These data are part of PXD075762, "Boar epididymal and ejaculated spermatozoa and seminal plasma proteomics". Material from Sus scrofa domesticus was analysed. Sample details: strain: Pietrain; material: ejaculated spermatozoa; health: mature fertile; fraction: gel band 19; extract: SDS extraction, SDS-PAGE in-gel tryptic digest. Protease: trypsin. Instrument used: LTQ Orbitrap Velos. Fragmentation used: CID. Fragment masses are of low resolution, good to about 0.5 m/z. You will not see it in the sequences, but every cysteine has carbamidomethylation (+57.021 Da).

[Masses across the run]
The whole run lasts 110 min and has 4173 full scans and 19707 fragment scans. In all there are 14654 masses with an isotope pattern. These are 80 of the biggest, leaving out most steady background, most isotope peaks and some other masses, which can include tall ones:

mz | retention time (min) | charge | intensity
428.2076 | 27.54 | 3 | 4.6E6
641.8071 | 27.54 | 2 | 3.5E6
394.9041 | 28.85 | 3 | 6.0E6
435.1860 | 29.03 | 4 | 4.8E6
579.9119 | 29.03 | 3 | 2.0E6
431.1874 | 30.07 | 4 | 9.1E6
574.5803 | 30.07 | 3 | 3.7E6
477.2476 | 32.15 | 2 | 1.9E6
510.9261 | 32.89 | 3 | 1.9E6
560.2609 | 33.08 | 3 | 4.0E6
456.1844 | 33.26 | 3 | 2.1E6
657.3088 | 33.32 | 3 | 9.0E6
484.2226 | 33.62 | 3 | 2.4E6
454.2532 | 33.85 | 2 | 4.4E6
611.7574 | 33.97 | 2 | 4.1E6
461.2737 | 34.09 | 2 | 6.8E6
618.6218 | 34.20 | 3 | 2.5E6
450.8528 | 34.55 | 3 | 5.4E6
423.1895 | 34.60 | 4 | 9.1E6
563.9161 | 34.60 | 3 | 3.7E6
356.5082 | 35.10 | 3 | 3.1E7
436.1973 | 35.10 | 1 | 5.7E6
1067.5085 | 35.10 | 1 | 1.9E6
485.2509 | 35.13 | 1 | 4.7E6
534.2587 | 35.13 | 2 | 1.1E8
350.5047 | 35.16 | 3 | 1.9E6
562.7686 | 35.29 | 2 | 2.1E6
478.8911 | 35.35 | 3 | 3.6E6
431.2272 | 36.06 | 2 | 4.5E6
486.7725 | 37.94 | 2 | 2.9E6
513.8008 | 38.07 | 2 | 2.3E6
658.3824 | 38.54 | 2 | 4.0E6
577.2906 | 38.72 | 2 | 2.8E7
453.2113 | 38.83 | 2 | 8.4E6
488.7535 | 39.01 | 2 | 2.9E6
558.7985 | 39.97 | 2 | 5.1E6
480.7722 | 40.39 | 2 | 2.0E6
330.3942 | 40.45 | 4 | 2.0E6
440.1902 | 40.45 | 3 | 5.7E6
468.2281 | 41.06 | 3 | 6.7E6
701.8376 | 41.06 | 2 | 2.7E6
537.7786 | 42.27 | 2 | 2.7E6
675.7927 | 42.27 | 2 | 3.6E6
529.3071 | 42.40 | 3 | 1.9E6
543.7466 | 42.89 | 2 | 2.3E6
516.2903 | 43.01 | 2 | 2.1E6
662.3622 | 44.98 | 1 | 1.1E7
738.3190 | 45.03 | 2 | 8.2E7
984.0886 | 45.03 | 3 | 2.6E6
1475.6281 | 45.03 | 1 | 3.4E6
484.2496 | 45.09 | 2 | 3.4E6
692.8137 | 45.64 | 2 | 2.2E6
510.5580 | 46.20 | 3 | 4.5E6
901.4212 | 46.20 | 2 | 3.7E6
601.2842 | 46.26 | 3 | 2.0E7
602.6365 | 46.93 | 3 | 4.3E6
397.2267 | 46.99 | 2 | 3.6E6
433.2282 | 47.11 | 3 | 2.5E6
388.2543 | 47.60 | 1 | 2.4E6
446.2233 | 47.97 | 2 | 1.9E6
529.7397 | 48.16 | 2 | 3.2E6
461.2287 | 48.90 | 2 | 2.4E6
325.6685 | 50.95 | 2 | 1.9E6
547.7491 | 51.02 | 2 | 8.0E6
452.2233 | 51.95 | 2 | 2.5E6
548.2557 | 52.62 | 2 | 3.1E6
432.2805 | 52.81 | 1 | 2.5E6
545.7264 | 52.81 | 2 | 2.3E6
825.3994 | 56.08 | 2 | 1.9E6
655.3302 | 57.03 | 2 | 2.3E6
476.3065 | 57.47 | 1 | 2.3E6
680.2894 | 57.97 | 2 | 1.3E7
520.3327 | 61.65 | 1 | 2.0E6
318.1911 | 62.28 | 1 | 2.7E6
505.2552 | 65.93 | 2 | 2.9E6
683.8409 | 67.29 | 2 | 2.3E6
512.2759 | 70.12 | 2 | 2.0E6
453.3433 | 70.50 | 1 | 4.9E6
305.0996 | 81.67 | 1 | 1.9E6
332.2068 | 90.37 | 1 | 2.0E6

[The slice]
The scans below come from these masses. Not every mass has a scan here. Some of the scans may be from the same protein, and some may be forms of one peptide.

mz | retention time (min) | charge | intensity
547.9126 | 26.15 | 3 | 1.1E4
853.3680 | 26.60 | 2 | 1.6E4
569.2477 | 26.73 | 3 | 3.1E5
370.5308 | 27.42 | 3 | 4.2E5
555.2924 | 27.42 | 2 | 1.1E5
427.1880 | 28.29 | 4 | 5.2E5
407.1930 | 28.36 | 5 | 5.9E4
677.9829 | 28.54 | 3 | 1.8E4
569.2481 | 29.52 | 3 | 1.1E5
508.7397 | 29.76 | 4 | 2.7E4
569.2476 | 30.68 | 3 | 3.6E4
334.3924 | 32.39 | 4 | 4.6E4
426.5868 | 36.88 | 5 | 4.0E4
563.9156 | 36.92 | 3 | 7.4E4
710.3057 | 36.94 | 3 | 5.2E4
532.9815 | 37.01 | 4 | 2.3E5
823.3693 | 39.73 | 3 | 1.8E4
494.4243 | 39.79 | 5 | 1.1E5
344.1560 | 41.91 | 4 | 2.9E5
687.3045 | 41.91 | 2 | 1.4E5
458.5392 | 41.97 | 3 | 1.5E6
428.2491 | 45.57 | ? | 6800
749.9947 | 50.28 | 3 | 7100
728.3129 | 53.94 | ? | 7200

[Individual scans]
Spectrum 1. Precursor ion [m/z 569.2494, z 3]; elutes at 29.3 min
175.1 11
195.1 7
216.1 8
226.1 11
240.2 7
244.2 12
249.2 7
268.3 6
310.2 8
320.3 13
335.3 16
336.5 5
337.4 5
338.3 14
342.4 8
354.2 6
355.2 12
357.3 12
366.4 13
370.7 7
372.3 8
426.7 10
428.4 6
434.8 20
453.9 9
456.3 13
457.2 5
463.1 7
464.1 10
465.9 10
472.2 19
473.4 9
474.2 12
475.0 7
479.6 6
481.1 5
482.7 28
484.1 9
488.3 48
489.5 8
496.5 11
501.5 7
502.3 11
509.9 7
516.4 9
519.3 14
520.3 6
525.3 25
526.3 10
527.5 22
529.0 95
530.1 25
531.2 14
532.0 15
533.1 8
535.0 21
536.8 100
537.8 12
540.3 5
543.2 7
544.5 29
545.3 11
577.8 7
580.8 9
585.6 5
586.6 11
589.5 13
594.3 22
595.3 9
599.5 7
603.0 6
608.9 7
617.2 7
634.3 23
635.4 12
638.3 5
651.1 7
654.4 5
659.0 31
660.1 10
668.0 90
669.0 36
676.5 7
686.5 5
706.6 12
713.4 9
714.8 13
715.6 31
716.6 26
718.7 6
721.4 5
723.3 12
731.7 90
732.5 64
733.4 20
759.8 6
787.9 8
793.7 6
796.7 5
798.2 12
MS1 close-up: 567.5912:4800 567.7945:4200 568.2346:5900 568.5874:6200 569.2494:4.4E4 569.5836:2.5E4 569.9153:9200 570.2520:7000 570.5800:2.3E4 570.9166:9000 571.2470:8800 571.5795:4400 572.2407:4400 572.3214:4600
Suggested sequence: NEKFDFGHW[+15.9949]GHCR
Certainty: 50%
Not ruled out: NEKFDFGH[+15.9949]WGHCR (20%)
From: Sperm-associated acrosin inhibitor (P26461), if the peptide is right
Peak identities for the leading candidate: 175.1 is y1; 216.1 is a2; 226.1 is b2-H2O; 244.2 is b2; 335.3 is y2; 354.2 is b3-H2O; 355.2 is b3-NH3; 372.3 is b3; 434.8 is y6^2; 472.2 is y3; 488.3 is b8^2; 519.3 is b4; 520.3 is b4+i; 529.0 is y4; 530.1 is y4+i; 536.8 is y8^2; 589.5 is b9^2; 594.3 is y9^2; 634.3 is b5; 635.4 is b5+i; 668.0 is y10^2; 686.5 is b11^2; 713.4 is y5-H2O; 731.7 is y11^2 or y5

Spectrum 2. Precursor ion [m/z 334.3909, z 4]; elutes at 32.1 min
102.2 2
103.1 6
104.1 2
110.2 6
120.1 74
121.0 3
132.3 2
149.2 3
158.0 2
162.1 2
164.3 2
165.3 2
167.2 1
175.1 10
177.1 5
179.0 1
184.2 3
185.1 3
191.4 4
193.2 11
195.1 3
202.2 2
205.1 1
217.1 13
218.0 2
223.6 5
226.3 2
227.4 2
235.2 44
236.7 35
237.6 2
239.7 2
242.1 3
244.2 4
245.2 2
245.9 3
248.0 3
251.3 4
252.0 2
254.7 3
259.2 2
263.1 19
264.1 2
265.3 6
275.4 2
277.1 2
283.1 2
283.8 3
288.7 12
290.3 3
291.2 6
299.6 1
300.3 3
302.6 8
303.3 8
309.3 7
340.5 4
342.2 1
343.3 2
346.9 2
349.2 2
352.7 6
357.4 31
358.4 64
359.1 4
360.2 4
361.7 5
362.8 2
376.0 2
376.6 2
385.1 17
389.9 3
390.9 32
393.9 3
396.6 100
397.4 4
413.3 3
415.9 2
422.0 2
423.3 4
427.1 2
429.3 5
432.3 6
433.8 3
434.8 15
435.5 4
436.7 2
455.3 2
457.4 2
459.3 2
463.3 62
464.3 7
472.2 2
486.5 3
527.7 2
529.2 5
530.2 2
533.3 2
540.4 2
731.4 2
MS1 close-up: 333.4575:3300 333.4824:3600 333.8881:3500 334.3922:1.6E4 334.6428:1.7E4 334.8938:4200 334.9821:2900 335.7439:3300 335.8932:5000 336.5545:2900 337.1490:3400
Suggested sequence: FDFGHW[+15.9949]GHCR
Certainty: 55%
Not ruled out: FDFGH[+15.9949]WGHCR (15%)
From: Sperm-associated acrosin inhibitor (P26461), if the peptide is right
Peak identities for the leading candidate: 110.2 is immonium H; 120.1 is immonium F; 175.1 is y1; 235.2 is a2; 236.7 is y3^2; 263.1 is b2; 358.4 is y8^3; 396.6 is y9^3; 434.8 is y6^2; 463.3 is y7^2; 529.2 is y4; 731.4 is y5

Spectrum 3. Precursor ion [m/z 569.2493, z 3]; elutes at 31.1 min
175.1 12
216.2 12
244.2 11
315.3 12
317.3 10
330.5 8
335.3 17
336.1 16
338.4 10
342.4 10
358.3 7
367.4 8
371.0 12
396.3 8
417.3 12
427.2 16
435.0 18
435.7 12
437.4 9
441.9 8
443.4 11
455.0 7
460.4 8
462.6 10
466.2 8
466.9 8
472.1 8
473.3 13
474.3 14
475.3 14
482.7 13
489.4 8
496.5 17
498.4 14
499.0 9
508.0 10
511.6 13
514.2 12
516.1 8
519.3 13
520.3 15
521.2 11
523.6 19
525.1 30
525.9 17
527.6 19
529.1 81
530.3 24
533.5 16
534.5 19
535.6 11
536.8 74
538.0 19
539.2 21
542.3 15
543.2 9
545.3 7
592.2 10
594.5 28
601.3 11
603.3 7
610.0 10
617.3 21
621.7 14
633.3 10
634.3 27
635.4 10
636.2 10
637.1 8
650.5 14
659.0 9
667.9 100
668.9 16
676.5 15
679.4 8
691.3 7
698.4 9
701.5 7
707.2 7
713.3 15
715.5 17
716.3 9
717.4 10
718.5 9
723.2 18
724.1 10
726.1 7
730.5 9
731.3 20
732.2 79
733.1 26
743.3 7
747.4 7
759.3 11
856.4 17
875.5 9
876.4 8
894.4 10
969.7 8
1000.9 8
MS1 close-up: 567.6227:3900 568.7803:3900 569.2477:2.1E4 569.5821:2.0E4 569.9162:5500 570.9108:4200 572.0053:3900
Suggested sequence: NEKFDFGH[+15.9949]WGHCR
Certainty: 50%
Not ruled out: NEKFDFGHW[+15.9949]GHCR (20%)
From: Sperm-associated acrosin inhibitor (P26461), if the peptide is right
Peak identities for the leading candidate: 175.1 is y1; 216.2 is a2; 244.2 is b2; 335.3 is y2; 435.0 is y6^2; 472.1 is y3; 496.5 is b8^2; 519.3 is b4; 529.1 is y4; 530.3 is y4+i; 536.8 is y8^2; 594.5 is y9^2; 634.3 is b5; 635.4 is b5+i; 667.9 is y10^2; 715.5 is y5; 716.3 is y5+i; 732.2 is y11^2

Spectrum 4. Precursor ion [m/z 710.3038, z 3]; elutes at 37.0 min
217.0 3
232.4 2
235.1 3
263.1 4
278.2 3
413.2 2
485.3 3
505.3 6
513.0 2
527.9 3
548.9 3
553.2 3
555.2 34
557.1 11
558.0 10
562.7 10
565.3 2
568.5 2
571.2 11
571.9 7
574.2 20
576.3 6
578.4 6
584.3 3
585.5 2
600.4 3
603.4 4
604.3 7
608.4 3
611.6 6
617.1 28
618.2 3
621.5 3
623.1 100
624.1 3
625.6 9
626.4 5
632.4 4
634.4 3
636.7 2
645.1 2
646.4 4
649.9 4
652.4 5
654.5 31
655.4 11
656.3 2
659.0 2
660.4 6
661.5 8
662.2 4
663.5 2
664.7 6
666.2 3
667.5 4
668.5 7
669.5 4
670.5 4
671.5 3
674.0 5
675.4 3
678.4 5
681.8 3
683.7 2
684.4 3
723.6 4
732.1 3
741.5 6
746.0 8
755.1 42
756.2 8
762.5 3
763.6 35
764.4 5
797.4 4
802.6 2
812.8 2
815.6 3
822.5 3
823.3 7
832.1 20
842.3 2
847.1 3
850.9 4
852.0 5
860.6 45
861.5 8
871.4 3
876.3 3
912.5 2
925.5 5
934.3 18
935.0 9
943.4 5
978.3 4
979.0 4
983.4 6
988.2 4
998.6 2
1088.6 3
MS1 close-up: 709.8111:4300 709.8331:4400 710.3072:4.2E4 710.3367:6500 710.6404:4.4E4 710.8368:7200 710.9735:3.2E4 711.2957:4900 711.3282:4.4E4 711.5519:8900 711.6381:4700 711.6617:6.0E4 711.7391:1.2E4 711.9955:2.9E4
Suggested sequence: FDFGHW[+31.9898]GHCREYTSAAR
Certainty: 90%
Not ruled out: none in contention
From: Sperm-associated acrosin inhibitor (P26461)
Peak identities: 235.1 is a2; 263.1 is b2; 505.3 is y5; 555.2 is y13^3; 557.1 is y9^2; 574.2 is y14^3; 604.3 is b5; 617.1 is y10-H2O^2 or y15-H2O^3; 623.1 is y15^3; 625.6 is y10^2; 654.5 is y11^2; 661.5 is y16^3; 763.6 is y12^2; 797.4 is y7; 832.1 is y13^2; 860.6 is y14^2; 934.3 is y15^2

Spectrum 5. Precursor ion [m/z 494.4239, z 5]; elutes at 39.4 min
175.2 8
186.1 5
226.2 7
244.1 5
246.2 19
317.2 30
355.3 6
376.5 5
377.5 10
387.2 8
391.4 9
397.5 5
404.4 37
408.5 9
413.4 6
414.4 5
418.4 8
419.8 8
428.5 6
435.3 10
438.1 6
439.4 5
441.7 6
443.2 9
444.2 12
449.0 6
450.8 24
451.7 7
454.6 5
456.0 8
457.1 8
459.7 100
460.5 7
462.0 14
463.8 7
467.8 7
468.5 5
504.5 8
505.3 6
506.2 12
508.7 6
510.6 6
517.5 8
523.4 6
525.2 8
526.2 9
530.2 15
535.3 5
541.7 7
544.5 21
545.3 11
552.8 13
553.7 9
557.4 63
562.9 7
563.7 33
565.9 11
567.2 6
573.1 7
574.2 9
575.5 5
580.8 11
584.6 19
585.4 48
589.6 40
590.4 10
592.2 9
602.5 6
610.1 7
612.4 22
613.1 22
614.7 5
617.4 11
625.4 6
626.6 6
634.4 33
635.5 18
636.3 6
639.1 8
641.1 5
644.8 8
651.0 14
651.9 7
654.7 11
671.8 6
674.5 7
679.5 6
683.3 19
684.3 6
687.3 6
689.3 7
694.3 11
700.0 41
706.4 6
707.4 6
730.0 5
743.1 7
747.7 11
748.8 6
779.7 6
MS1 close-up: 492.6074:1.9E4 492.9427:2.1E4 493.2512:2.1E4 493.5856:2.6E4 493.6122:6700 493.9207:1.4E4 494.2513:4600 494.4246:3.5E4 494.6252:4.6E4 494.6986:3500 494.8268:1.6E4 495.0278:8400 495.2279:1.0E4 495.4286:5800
Suggested sequence: NEKFDFGHWGHCREYTSAAR
Certainty: 99%
Not ruled out: none in contention
From: Sperm-associated acrosin inhibitor (P26461)
Peak identities: 175.2 is y1; 244.1 is b2; 246.2 is y2; 317.2 is y3; 391.4 is b6^2; 404.4 is y4; 563.7 is y14^3; 634.4 is b5; 651.0 is y16^3; 654.7 is y11^2; 700.0 is y17^3; 747.7 is y12^2

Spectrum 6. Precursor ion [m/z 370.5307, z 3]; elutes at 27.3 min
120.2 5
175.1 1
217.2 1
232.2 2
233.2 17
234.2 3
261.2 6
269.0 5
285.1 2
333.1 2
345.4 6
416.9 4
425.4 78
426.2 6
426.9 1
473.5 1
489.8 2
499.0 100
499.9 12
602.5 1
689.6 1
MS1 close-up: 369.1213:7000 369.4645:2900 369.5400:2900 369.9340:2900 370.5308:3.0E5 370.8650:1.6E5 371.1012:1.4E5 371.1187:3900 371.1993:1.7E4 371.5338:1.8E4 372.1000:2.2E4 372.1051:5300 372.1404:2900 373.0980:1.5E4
Suggested sequence: IFCSEKLGR
Certainty: 99%
Not ruled out: none in contention
From: Sperm-associated acrosin inhibitor (P26461)
Peak identities: 120.2 is immonium F; 232.2 is y2; 233.2 is a2; 261.2 is b2; 425.4 is y7^2; 473.5 is y4; 499.0 is y8^2; 602.5 is y5; 689.6 is y6

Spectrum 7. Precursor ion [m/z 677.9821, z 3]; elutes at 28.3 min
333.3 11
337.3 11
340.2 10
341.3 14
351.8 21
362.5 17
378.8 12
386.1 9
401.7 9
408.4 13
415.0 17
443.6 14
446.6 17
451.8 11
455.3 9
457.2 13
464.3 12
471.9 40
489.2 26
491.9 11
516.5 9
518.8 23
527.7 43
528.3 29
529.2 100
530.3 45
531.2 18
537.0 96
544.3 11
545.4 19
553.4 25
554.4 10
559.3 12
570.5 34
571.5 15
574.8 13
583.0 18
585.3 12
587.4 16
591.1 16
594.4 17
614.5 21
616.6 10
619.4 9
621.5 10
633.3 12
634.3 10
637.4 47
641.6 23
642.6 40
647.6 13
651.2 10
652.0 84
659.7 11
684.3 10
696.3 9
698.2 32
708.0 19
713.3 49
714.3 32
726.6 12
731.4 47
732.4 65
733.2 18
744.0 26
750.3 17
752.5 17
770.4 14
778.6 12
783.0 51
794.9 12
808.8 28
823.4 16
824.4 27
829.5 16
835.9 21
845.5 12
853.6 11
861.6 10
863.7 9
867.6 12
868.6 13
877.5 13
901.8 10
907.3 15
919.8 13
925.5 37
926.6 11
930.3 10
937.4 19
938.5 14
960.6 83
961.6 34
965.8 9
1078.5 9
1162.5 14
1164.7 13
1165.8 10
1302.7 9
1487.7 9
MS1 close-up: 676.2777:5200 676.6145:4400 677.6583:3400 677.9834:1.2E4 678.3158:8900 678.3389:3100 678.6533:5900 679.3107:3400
Suggested sequence: LGRNEKFDFGHW[+15.9949]GHCR
Certainty: 70%
Not ruled out: none in contention
From: Sperm-associated acrosin inhibitor (P26461), if the peptide is right
Peak identities: 529.2 is y4; 530.3 is y4+i; 537.0 is y8^2; 570.5 is b5; 571.5 is b5+i; 583.0 is b10^2; 594.4 is y9^2; 642.6 is b11-H2O^2; 713.3 is y5-H2O; 731.4 is y5; 752.5 is b12^2; 845.5 is b7; 853.6 is y13^2; 868.6 is y6; 925.5 is y7; 926.6 is y7+i; 960.6 is b8; 961.6 is b8+i; 1164.7 is b10; 1165.8 is b10+i

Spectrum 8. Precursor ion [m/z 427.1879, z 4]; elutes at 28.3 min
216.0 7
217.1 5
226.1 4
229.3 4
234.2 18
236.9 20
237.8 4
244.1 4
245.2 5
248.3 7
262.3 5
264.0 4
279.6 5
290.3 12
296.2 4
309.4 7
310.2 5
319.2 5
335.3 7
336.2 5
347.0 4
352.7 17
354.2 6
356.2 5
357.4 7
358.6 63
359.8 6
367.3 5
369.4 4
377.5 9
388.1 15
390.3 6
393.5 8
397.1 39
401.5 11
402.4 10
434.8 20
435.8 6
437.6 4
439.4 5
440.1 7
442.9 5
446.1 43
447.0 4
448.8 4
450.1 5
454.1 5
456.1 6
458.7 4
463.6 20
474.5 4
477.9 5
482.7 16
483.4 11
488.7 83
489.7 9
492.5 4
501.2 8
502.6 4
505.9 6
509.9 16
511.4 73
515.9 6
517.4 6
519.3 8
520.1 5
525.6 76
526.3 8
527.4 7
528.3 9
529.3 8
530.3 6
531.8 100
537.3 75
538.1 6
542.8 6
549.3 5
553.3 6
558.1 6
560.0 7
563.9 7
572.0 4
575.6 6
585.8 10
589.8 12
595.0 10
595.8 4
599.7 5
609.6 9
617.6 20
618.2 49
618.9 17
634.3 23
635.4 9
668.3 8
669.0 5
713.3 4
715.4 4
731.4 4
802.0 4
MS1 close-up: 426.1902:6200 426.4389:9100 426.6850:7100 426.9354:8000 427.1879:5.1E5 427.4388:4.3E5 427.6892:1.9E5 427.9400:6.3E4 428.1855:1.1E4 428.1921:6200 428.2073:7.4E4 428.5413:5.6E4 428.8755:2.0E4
Suggested sequence: NEKFDFGHW[+15.9949]GHCR
Certainty: 45%
Not ruled out: NEKFDFGH[+15.9949]WGHCR (25%)
From: Sperm-associated acrosin inhibitor (P26461), if the peptide is right
Peak identities for the leading candidate: 236.9 is y3^2; 244.1 is b2; 290.3 is y6^3; 358.6 is y8^3; 434.8 is y6^2; 463.6 is y7^2; 488.7 is b8^2 or y11^3; 511.4 is b12^3 or y4-H2O; 519.3 is b4; 618.2 is b10^2; 634.3 is b5; 635.4 is b5+i; 731.4 is y5

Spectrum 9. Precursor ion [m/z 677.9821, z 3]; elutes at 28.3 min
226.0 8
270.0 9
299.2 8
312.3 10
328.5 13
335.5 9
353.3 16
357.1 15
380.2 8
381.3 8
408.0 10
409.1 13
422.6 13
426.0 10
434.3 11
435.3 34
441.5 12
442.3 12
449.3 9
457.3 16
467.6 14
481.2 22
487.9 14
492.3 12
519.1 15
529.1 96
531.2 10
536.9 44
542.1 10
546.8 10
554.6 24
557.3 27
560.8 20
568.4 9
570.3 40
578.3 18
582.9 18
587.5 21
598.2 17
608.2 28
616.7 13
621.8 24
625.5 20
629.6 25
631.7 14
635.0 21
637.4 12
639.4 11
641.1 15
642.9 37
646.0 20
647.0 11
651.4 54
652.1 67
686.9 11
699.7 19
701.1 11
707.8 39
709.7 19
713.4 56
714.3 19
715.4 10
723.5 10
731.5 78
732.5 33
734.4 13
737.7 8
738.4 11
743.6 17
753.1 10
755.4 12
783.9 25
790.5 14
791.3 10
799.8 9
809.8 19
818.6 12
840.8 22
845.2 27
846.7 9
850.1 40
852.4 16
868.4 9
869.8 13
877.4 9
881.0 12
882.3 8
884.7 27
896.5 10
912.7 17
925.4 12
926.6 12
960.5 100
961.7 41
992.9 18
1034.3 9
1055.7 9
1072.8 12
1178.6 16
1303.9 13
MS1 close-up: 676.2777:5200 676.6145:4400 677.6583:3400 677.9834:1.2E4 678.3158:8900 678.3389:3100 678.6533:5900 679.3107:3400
Suggested sequence: LGRNEKFDFGHW[+15.9949]GHCR
Certainty: 65%
Not ruled out: LGRNEKFDFGHWGH[+15.9949]CR (5%)
From: Sperm-associated acrosin inhibitor (P26461), if the peptide is right
Peak identities for the leading candidate: 299.2 is a3; 529.1 is y4; 536.9 is y8^2; 554.6 is b9^2; 570.3 is b5; 582.9 is b10^2; 651.4 is b11^2; 713.4 is y5-H2O; 714.3 is y5-H2O+i; 731.5 is y5; 732.5 is y5+i; 868.4 is y6; 925.4 is y7

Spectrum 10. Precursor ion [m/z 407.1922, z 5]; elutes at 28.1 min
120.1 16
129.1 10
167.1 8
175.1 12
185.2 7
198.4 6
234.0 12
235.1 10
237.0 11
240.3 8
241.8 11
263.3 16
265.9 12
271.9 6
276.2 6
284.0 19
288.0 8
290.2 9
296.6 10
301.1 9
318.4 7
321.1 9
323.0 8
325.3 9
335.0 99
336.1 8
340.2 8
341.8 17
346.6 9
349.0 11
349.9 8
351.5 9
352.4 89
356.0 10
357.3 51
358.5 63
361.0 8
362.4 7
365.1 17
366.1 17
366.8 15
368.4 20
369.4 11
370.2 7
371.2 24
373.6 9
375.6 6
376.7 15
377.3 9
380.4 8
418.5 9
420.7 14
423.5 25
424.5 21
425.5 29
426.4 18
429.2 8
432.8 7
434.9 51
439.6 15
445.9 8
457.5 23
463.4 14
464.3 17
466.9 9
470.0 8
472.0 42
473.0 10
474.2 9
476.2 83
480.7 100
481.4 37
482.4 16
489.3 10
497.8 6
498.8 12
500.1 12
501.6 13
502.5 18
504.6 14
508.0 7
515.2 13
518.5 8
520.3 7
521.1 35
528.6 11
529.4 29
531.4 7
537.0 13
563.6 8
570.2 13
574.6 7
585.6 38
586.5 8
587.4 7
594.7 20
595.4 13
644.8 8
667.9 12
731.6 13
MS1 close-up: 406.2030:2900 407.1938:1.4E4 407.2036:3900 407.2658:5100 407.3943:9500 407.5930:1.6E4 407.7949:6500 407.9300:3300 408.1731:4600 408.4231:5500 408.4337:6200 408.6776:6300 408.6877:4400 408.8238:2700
Suggested sequence: LGRNEKFDFGHW[+15.9949]GHCR
Certainty: 65%
Not ruled out: LGRNEKFDFGH[+15.9949]WGHCR (5%)
From: Sperm-associated acrosin inhibitor (P26461), if the peptide is right
Peak identities for the leading candidate: 120.1 is immonium F; 175.1 is y1; 335.0 is y2; 434.9 is y6^2 or b11^3; 472.0 is y3; 473.0 is y3+i; 480.7 is b8^2; 521.1 is b13^3; 570.2 is b5; 667.9 is y10^2

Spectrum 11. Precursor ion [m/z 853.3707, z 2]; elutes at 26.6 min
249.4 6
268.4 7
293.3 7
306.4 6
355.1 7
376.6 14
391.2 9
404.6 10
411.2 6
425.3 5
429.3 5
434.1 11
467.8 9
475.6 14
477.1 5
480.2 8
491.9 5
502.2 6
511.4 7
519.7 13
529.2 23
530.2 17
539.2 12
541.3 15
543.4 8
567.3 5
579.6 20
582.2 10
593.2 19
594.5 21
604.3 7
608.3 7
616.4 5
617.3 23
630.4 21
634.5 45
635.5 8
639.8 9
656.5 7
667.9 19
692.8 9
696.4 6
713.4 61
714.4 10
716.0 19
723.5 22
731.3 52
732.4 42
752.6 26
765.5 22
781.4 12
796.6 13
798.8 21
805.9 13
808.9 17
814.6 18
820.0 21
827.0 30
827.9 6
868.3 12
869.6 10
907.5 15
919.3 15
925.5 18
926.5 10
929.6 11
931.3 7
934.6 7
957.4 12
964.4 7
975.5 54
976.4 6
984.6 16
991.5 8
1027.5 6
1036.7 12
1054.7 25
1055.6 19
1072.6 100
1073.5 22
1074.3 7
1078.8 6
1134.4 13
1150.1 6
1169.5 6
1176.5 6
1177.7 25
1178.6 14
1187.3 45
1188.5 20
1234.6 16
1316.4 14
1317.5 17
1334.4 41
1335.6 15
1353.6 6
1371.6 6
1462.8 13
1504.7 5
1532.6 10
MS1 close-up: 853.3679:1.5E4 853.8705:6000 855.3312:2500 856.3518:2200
Suggested sequence: NEKFDFGHW[+15.9949]GHCR
Certainty: 75%
Not ruled out: none in contention
From: Sperm-associated acrosin inhibitor (P26461), if the peptide is right
Peak identities: 355.1 is b3-NH3; 502.2 is b4-NH3; 511.4 is y4-H2O; 529.2 is y4; 594.5 is y9^2; 616.4 is b5-H2O; 617.3 is b5-NH3; 634.5 is b5; 635.5 is b5+i; 667.9 is y10^2; 713.4 is y5-H2O; 714.4 is y5-H2O+i; 731.3 is y5; 781.4 is b6; 796.6 is y12^2; 868.3 is y6; 925.5 is y7; 926.5 is y7+i; 957.4 is b8-H2O; 975.5 is b8; 976.4 is b8+i; 1072.6 is y8; 1073.5 is y8+i; 1169.5 is y9-H2O; 1177.7 is b9; 1178.6 is b9+i; 1187.3 is y9; 1188.5 is y9+i; 1234.6 is b10; 1334.4 is y10; 1335.6 is y10+i; 1353.6 is b11-H2O; 1371.6 is b11; 1462.8 is y11

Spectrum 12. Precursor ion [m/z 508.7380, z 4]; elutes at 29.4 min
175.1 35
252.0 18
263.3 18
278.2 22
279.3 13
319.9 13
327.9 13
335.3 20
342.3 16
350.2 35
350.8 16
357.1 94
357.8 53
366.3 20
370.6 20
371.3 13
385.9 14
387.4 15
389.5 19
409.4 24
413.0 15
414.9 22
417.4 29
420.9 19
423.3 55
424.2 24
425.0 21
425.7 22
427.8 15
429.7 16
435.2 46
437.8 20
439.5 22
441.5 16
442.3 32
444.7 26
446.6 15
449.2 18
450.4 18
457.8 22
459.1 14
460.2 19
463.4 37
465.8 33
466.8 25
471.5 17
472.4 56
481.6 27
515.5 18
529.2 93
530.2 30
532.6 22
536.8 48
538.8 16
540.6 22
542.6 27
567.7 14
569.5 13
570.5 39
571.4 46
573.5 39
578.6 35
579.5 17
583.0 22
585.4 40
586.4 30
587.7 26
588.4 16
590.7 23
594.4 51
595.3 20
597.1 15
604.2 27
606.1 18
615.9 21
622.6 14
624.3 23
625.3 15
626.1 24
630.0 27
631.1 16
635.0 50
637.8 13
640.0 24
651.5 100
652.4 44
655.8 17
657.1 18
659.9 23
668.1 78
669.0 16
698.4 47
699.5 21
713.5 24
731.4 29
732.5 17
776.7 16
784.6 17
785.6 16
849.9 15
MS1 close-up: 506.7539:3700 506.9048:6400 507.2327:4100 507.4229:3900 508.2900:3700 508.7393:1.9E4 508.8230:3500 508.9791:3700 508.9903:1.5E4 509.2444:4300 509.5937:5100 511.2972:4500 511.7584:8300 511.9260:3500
Suggested sequence: LGRNEKFDFGHW[+15.9949]GHCR
Certainty: 70%
Not ruled out: none in contention
From: Sperm-associated acrosin inhibitor (P26461), if the peptide is right
Peak identities: 175.1 is y1; 335.3 is y2; 423.3 is b7^2 or b4-H2O; 463.4 is y7^2; 472.4 is y3; 529.2 is y4; 530.2 is y4+i; 536.8 is y8^2; 570.5 is b5; 583.0 is b10^2; 594.4 is y9^2; 651.5 is b11^2; 668.1 is y10^2; 698.4 is b6; 699.5 is b6+i; 731.4 is y5; 732.5 is y5+i

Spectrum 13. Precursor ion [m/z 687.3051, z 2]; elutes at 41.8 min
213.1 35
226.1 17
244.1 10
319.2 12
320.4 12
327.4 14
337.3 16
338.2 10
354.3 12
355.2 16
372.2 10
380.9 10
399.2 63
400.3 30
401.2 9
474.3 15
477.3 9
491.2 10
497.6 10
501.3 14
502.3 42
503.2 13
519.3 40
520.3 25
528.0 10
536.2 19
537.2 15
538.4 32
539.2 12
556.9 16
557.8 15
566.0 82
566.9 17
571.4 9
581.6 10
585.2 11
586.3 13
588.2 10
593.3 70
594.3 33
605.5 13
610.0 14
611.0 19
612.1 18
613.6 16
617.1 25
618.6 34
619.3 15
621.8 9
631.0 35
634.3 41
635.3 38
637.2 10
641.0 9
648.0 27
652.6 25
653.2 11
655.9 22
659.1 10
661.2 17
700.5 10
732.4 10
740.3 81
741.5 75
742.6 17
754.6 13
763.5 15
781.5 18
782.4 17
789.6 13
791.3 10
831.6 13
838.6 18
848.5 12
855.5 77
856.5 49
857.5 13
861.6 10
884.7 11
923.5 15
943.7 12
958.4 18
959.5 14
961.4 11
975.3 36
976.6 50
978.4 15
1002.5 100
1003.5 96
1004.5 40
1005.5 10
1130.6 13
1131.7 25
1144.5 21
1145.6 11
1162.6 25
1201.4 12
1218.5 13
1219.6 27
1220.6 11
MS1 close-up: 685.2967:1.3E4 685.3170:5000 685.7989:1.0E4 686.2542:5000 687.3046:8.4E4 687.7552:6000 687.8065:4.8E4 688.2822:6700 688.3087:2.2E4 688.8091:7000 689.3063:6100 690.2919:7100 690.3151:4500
Suggested sequence: NEKFDFGHWGH
Certainty: 99%
Not ruled out: none in contention
From: Sperm-associated acrosin inhibitor (P26461)
Peak identities: 213.1 is y2; 226.1 is b2-H2O; 244.1 is b2; 355.2 is b3-NH3; 372.2 is b3; 399.2 is y3; 491.2 is a4; 501.3 is b4-H2O; 519.3 is b4; 536.2 is y4; 566.0 is y9^2; 593.3 is y5; 594.3 is y5+i; 634.3 is b5; 740.3 is y6; 855.5 is y7; 856.5 is y7+i; 975.3 is b8; 1002.5 is y8; 1130.6 is y9; 1144.5 is b9-NH3; 1145.6 is b9-NH3+i; 1218.5 is b10

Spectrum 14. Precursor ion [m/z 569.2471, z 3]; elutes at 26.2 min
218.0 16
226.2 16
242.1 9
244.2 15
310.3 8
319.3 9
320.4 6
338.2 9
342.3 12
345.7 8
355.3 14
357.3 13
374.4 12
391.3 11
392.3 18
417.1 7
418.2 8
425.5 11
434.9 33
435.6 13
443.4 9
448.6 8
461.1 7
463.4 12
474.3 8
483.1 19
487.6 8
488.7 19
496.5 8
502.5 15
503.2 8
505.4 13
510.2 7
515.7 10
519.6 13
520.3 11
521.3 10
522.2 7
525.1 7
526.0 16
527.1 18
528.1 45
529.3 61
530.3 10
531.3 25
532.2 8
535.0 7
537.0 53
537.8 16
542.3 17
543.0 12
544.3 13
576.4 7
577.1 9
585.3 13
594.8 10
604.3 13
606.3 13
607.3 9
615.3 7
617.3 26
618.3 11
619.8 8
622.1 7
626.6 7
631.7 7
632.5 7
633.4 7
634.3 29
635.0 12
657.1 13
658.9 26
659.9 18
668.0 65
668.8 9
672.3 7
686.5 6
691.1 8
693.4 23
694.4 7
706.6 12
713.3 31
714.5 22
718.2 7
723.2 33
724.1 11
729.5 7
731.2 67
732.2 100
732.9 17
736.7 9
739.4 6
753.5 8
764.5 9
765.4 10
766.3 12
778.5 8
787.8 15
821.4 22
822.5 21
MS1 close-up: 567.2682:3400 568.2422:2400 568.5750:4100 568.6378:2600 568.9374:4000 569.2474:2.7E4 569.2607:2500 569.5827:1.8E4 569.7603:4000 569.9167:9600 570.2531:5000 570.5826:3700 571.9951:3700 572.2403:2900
Compared with scan 13, this peptide measures about 332.12 Da heavier. The peaks in common include that scan's b2 and b5. Shifted by that mass, divided by the ion's charge: scan 13's y3 to 731.2 (y5 here), y9^2 to 732.2 (y11^2 here).
Suggested sequence: NEKFDFGHW[+15.9949]GHCR
Certainty: 70%
Not ruled out: none in contention
From: Sperm-associated acrosin inhibitor (P26461), if the peptide is right
Peak identities: 244.2 is b2; 391.3 is b6^2; 434.9 is y6^2; 463.4 is y7^2; 529.3 is y4; 530.3 is y4+i; 537.0 is y8^2; 634.3 is b5; 668.0 is y10^2; 686.5 is b11^2; 713.3 is y5-H2O; 731.2 is y5; 732.2 is y11^2; 766.3 is b12^2

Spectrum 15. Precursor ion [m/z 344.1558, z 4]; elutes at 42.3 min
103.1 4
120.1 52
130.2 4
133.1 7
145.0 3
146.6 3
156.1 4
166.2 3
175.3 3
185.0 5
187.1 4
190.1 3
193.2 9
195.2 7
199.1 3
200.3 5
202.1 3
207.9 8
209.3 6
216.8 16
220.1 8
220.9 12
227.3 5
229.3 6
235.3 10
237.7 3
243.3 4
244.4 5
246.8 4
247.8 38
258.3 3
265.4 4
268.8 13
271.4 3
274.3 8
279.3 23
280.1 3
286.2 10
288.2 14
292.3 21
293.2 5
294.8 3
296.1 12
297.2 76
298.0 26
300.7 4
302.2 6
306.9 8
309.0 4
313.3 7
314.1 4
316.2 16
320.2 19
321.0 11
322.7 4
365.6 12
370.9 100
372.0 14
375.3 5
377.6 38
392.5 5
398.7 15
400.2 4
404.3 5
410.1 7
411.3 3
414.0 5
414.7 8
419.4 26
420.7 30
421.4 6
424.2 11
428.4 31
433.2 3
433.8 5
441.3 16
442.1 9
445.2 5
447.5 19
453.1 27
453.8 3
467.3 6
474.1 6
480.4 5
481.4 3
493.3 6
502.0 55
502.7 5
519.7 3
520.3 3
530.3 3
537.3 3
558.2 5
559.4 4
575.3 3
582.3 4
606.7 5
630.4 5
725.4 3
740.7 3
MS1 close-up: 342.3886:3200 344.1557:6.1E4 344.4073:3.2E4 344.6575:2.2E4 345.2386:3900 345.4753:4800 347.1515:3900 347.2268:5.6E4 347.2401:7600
Suggested sequence: NEKFDFGHWGH
Certainty: 99%
Not ruled out: none in contention
From: Sperm-associated acrosin inhibitor (P26461)
Peak identities: 120.1 is immonium F; 156.1 is y1; 247.8 is y6^3; 268.8 is y4^2; 286.2 is y7^3; 297.2 is y5^2; 370.9 is y6^2; 377.6 is y9^3; 420.7 is y10^3; 428.4 is y7^2; 502.0 is y8^2

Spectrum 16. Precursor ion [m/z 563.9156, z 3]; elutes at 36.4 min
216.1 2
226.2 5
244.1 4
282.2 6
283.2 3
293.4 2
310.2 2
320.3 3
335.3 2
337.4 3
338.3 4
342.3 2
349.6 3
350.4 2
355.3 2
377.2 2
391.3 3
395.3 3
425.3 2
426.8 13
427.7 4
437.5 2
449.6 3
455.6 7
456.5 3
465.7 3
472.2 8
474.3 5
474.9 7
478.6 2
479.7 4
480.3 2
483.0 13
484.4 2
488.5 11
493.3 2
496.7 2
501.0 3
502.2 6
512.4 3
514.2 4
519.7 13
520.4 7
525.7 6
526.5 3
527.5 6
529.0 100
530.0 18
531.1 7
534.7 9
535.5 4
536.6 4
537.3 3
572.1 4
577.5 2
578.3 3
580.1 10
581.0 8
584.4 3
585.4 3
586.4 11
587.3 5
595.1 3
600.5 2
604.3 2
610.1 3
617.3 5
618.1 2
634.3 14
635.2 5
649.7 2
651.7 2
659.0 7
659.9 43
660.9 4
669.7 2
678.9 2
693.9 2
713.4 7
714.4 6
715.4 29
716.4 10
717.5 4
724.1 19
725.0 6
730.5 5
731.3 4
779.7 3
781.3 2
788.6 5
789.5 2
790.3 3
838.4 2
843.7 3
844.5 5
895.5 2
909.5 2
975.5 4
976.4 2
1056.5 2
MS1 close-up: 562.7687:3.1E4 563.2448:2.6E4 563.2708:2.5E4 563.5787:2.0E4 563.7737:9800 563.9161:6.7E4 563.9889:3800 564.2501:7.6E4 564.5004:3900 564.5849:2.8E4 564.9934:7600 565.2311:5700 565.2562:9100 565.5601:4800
Relative to scan 13, this peptide measures about 316.13 Da heavier. The peaks in common include that scan's b2, b5 and b8. Moved by the same mass, divided by the ion's charge: that scan's y3 to 715.4 (y5 here), y5 to 909.5 (y7 here), y6 to 1056.5 (y8 here), y9^2 to 724.1 (y11^2 here).
Suggested sequence: NEKFDFGHWGHCR
Certainty: 99%
Not ruled out: none in contention
From: Sperm-associated acrosin inhibitor (P26461)
Peak identities: 244.1 is b2; 335.3 is y2; 426.8 is y6^2; 472.2 is y3; 483.0 is y11^3; 488.5 is b8^2; 529.0 is y8^2; 586.4 is y9^2; 634.3 is b5; 635.2 is b5+i; 659.9 is y10^2; 715.4 is y5; 716.4 is y5+i; 724.1 is y11^2; 838.4 is b7; 909.5 is y7; 975.5 is b8; 976.4 is b8+i; 1056.5 is y8

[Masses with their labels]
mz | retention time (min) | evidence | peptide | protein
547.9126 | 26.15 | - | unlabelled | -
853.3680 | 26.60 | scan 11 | NEKFDFGHW[+15.9949]GHCR (uncertain) | Sperm-associated acrosin inhibitor (P26461), if the peptide is right
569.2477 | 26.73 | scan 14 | NEKFDFGHW[+15.9949]GHCR (uncertain) | Sperm-associated acrosin inhibitor (P26461), if the peptide is right
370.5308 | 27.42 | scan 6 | IFCSEKLGR | Sperm-associated acrosin inhibitor (P26461)
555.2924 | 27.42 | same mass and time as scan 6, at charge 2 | IFCSEKLGR | Sperm-associated acrosin inhibitor (P26461)
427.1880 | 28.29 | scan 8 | NEKFDFGHW[+15.9949]GHCR (only a guess) | Sperm-associated acrosin inhibitor (P26461), if the peptide is right
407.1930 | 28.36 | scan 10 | LGRNEKFDFGHW[+15.9949]GHCR (uncertain) | Sperm-associated acrosin inhibitor (P26461), if the peptide is right
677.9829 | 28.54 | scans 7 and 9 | LGRNEKFDFGHW[+15.9949]GHCR (uncertain) | Sperm-associated acrosin inhibitor (P26461), if the peptide is right
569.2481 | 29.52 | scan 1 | NEKFDFGHW[+15.9949]GHCR (uncertain) | Sperm-associated acrosin inhibitor (P26461), if the peptide is right
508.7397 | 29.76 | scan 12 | LGRNEKFDFGHW[+15.9949]GHCR (uncertain) | Sperm-associated acrosin inhibitor (P26461), if the peptide is right
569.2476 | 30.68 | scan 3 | NEKFDFGH[+15.9949]WGHCR (only a guess) | Sperm-associated acrosin inhibitor (P26461), if the peptide is right
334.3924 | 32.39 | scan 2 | FDFGHW[+15.9949]GHCR (uncertain) | Sperm-associated acrosin inhibitor (P26461), if the peptide is right
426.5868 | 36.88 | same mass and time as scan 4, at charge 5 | FDFGHW[+31.9898]GHCREYTSAAR | Sperm-associated acrosin inhibitor (P26461)
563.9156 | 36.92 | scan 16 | NEKFDFGHWGHCR | Sperm-associated acrosin inhibitor (P26461)
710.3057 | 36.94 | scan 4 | FDFGHW[+31.9898]GHCREYTSAAR | Sperm-associated acrosin inhibitor (P26461)
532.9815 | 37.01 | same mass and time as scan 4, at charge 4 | FDFGHW[+31.9898]GHCREYTSAAR | Sperm-associated acrosin inhibitor (P26461)
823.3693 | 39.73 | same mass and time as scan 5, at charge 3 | NEKFDFGHWGHCREYTSAAR | Sperm-associated acrosin inhibitor (P26461)
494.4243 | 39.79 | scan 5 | NEKFDFGHWGHCREYTSAAR | Sperm-associated acrosin inhibitor (P26461)
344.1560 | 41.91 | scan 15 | NEKFDFGHWGH | Sperm-associated acrosin inhibitor (P26461)
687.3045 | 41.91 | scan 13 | NEKFDFGHWGH | Sperm-associated acrosin inhibitor (P26461)
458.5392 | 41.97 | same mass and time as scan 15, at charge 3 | NEKFDFGHWGH | Sperm-associated acrosin inhibitor (P26461)
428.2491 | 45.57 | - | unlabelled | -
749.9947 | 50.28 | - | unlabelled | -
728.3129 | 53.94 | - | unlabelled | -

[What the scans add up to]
- Scans 4, 5, 6, 13, 15 and 16: 5 peptides of Sperm-associated acrosin inhibitor (P26461). These scans cover residues 68-96 of its 97 residues. Scans 1, 2, 3, 7, 8, 9, 10, 11, 12 and 14 may belong here too.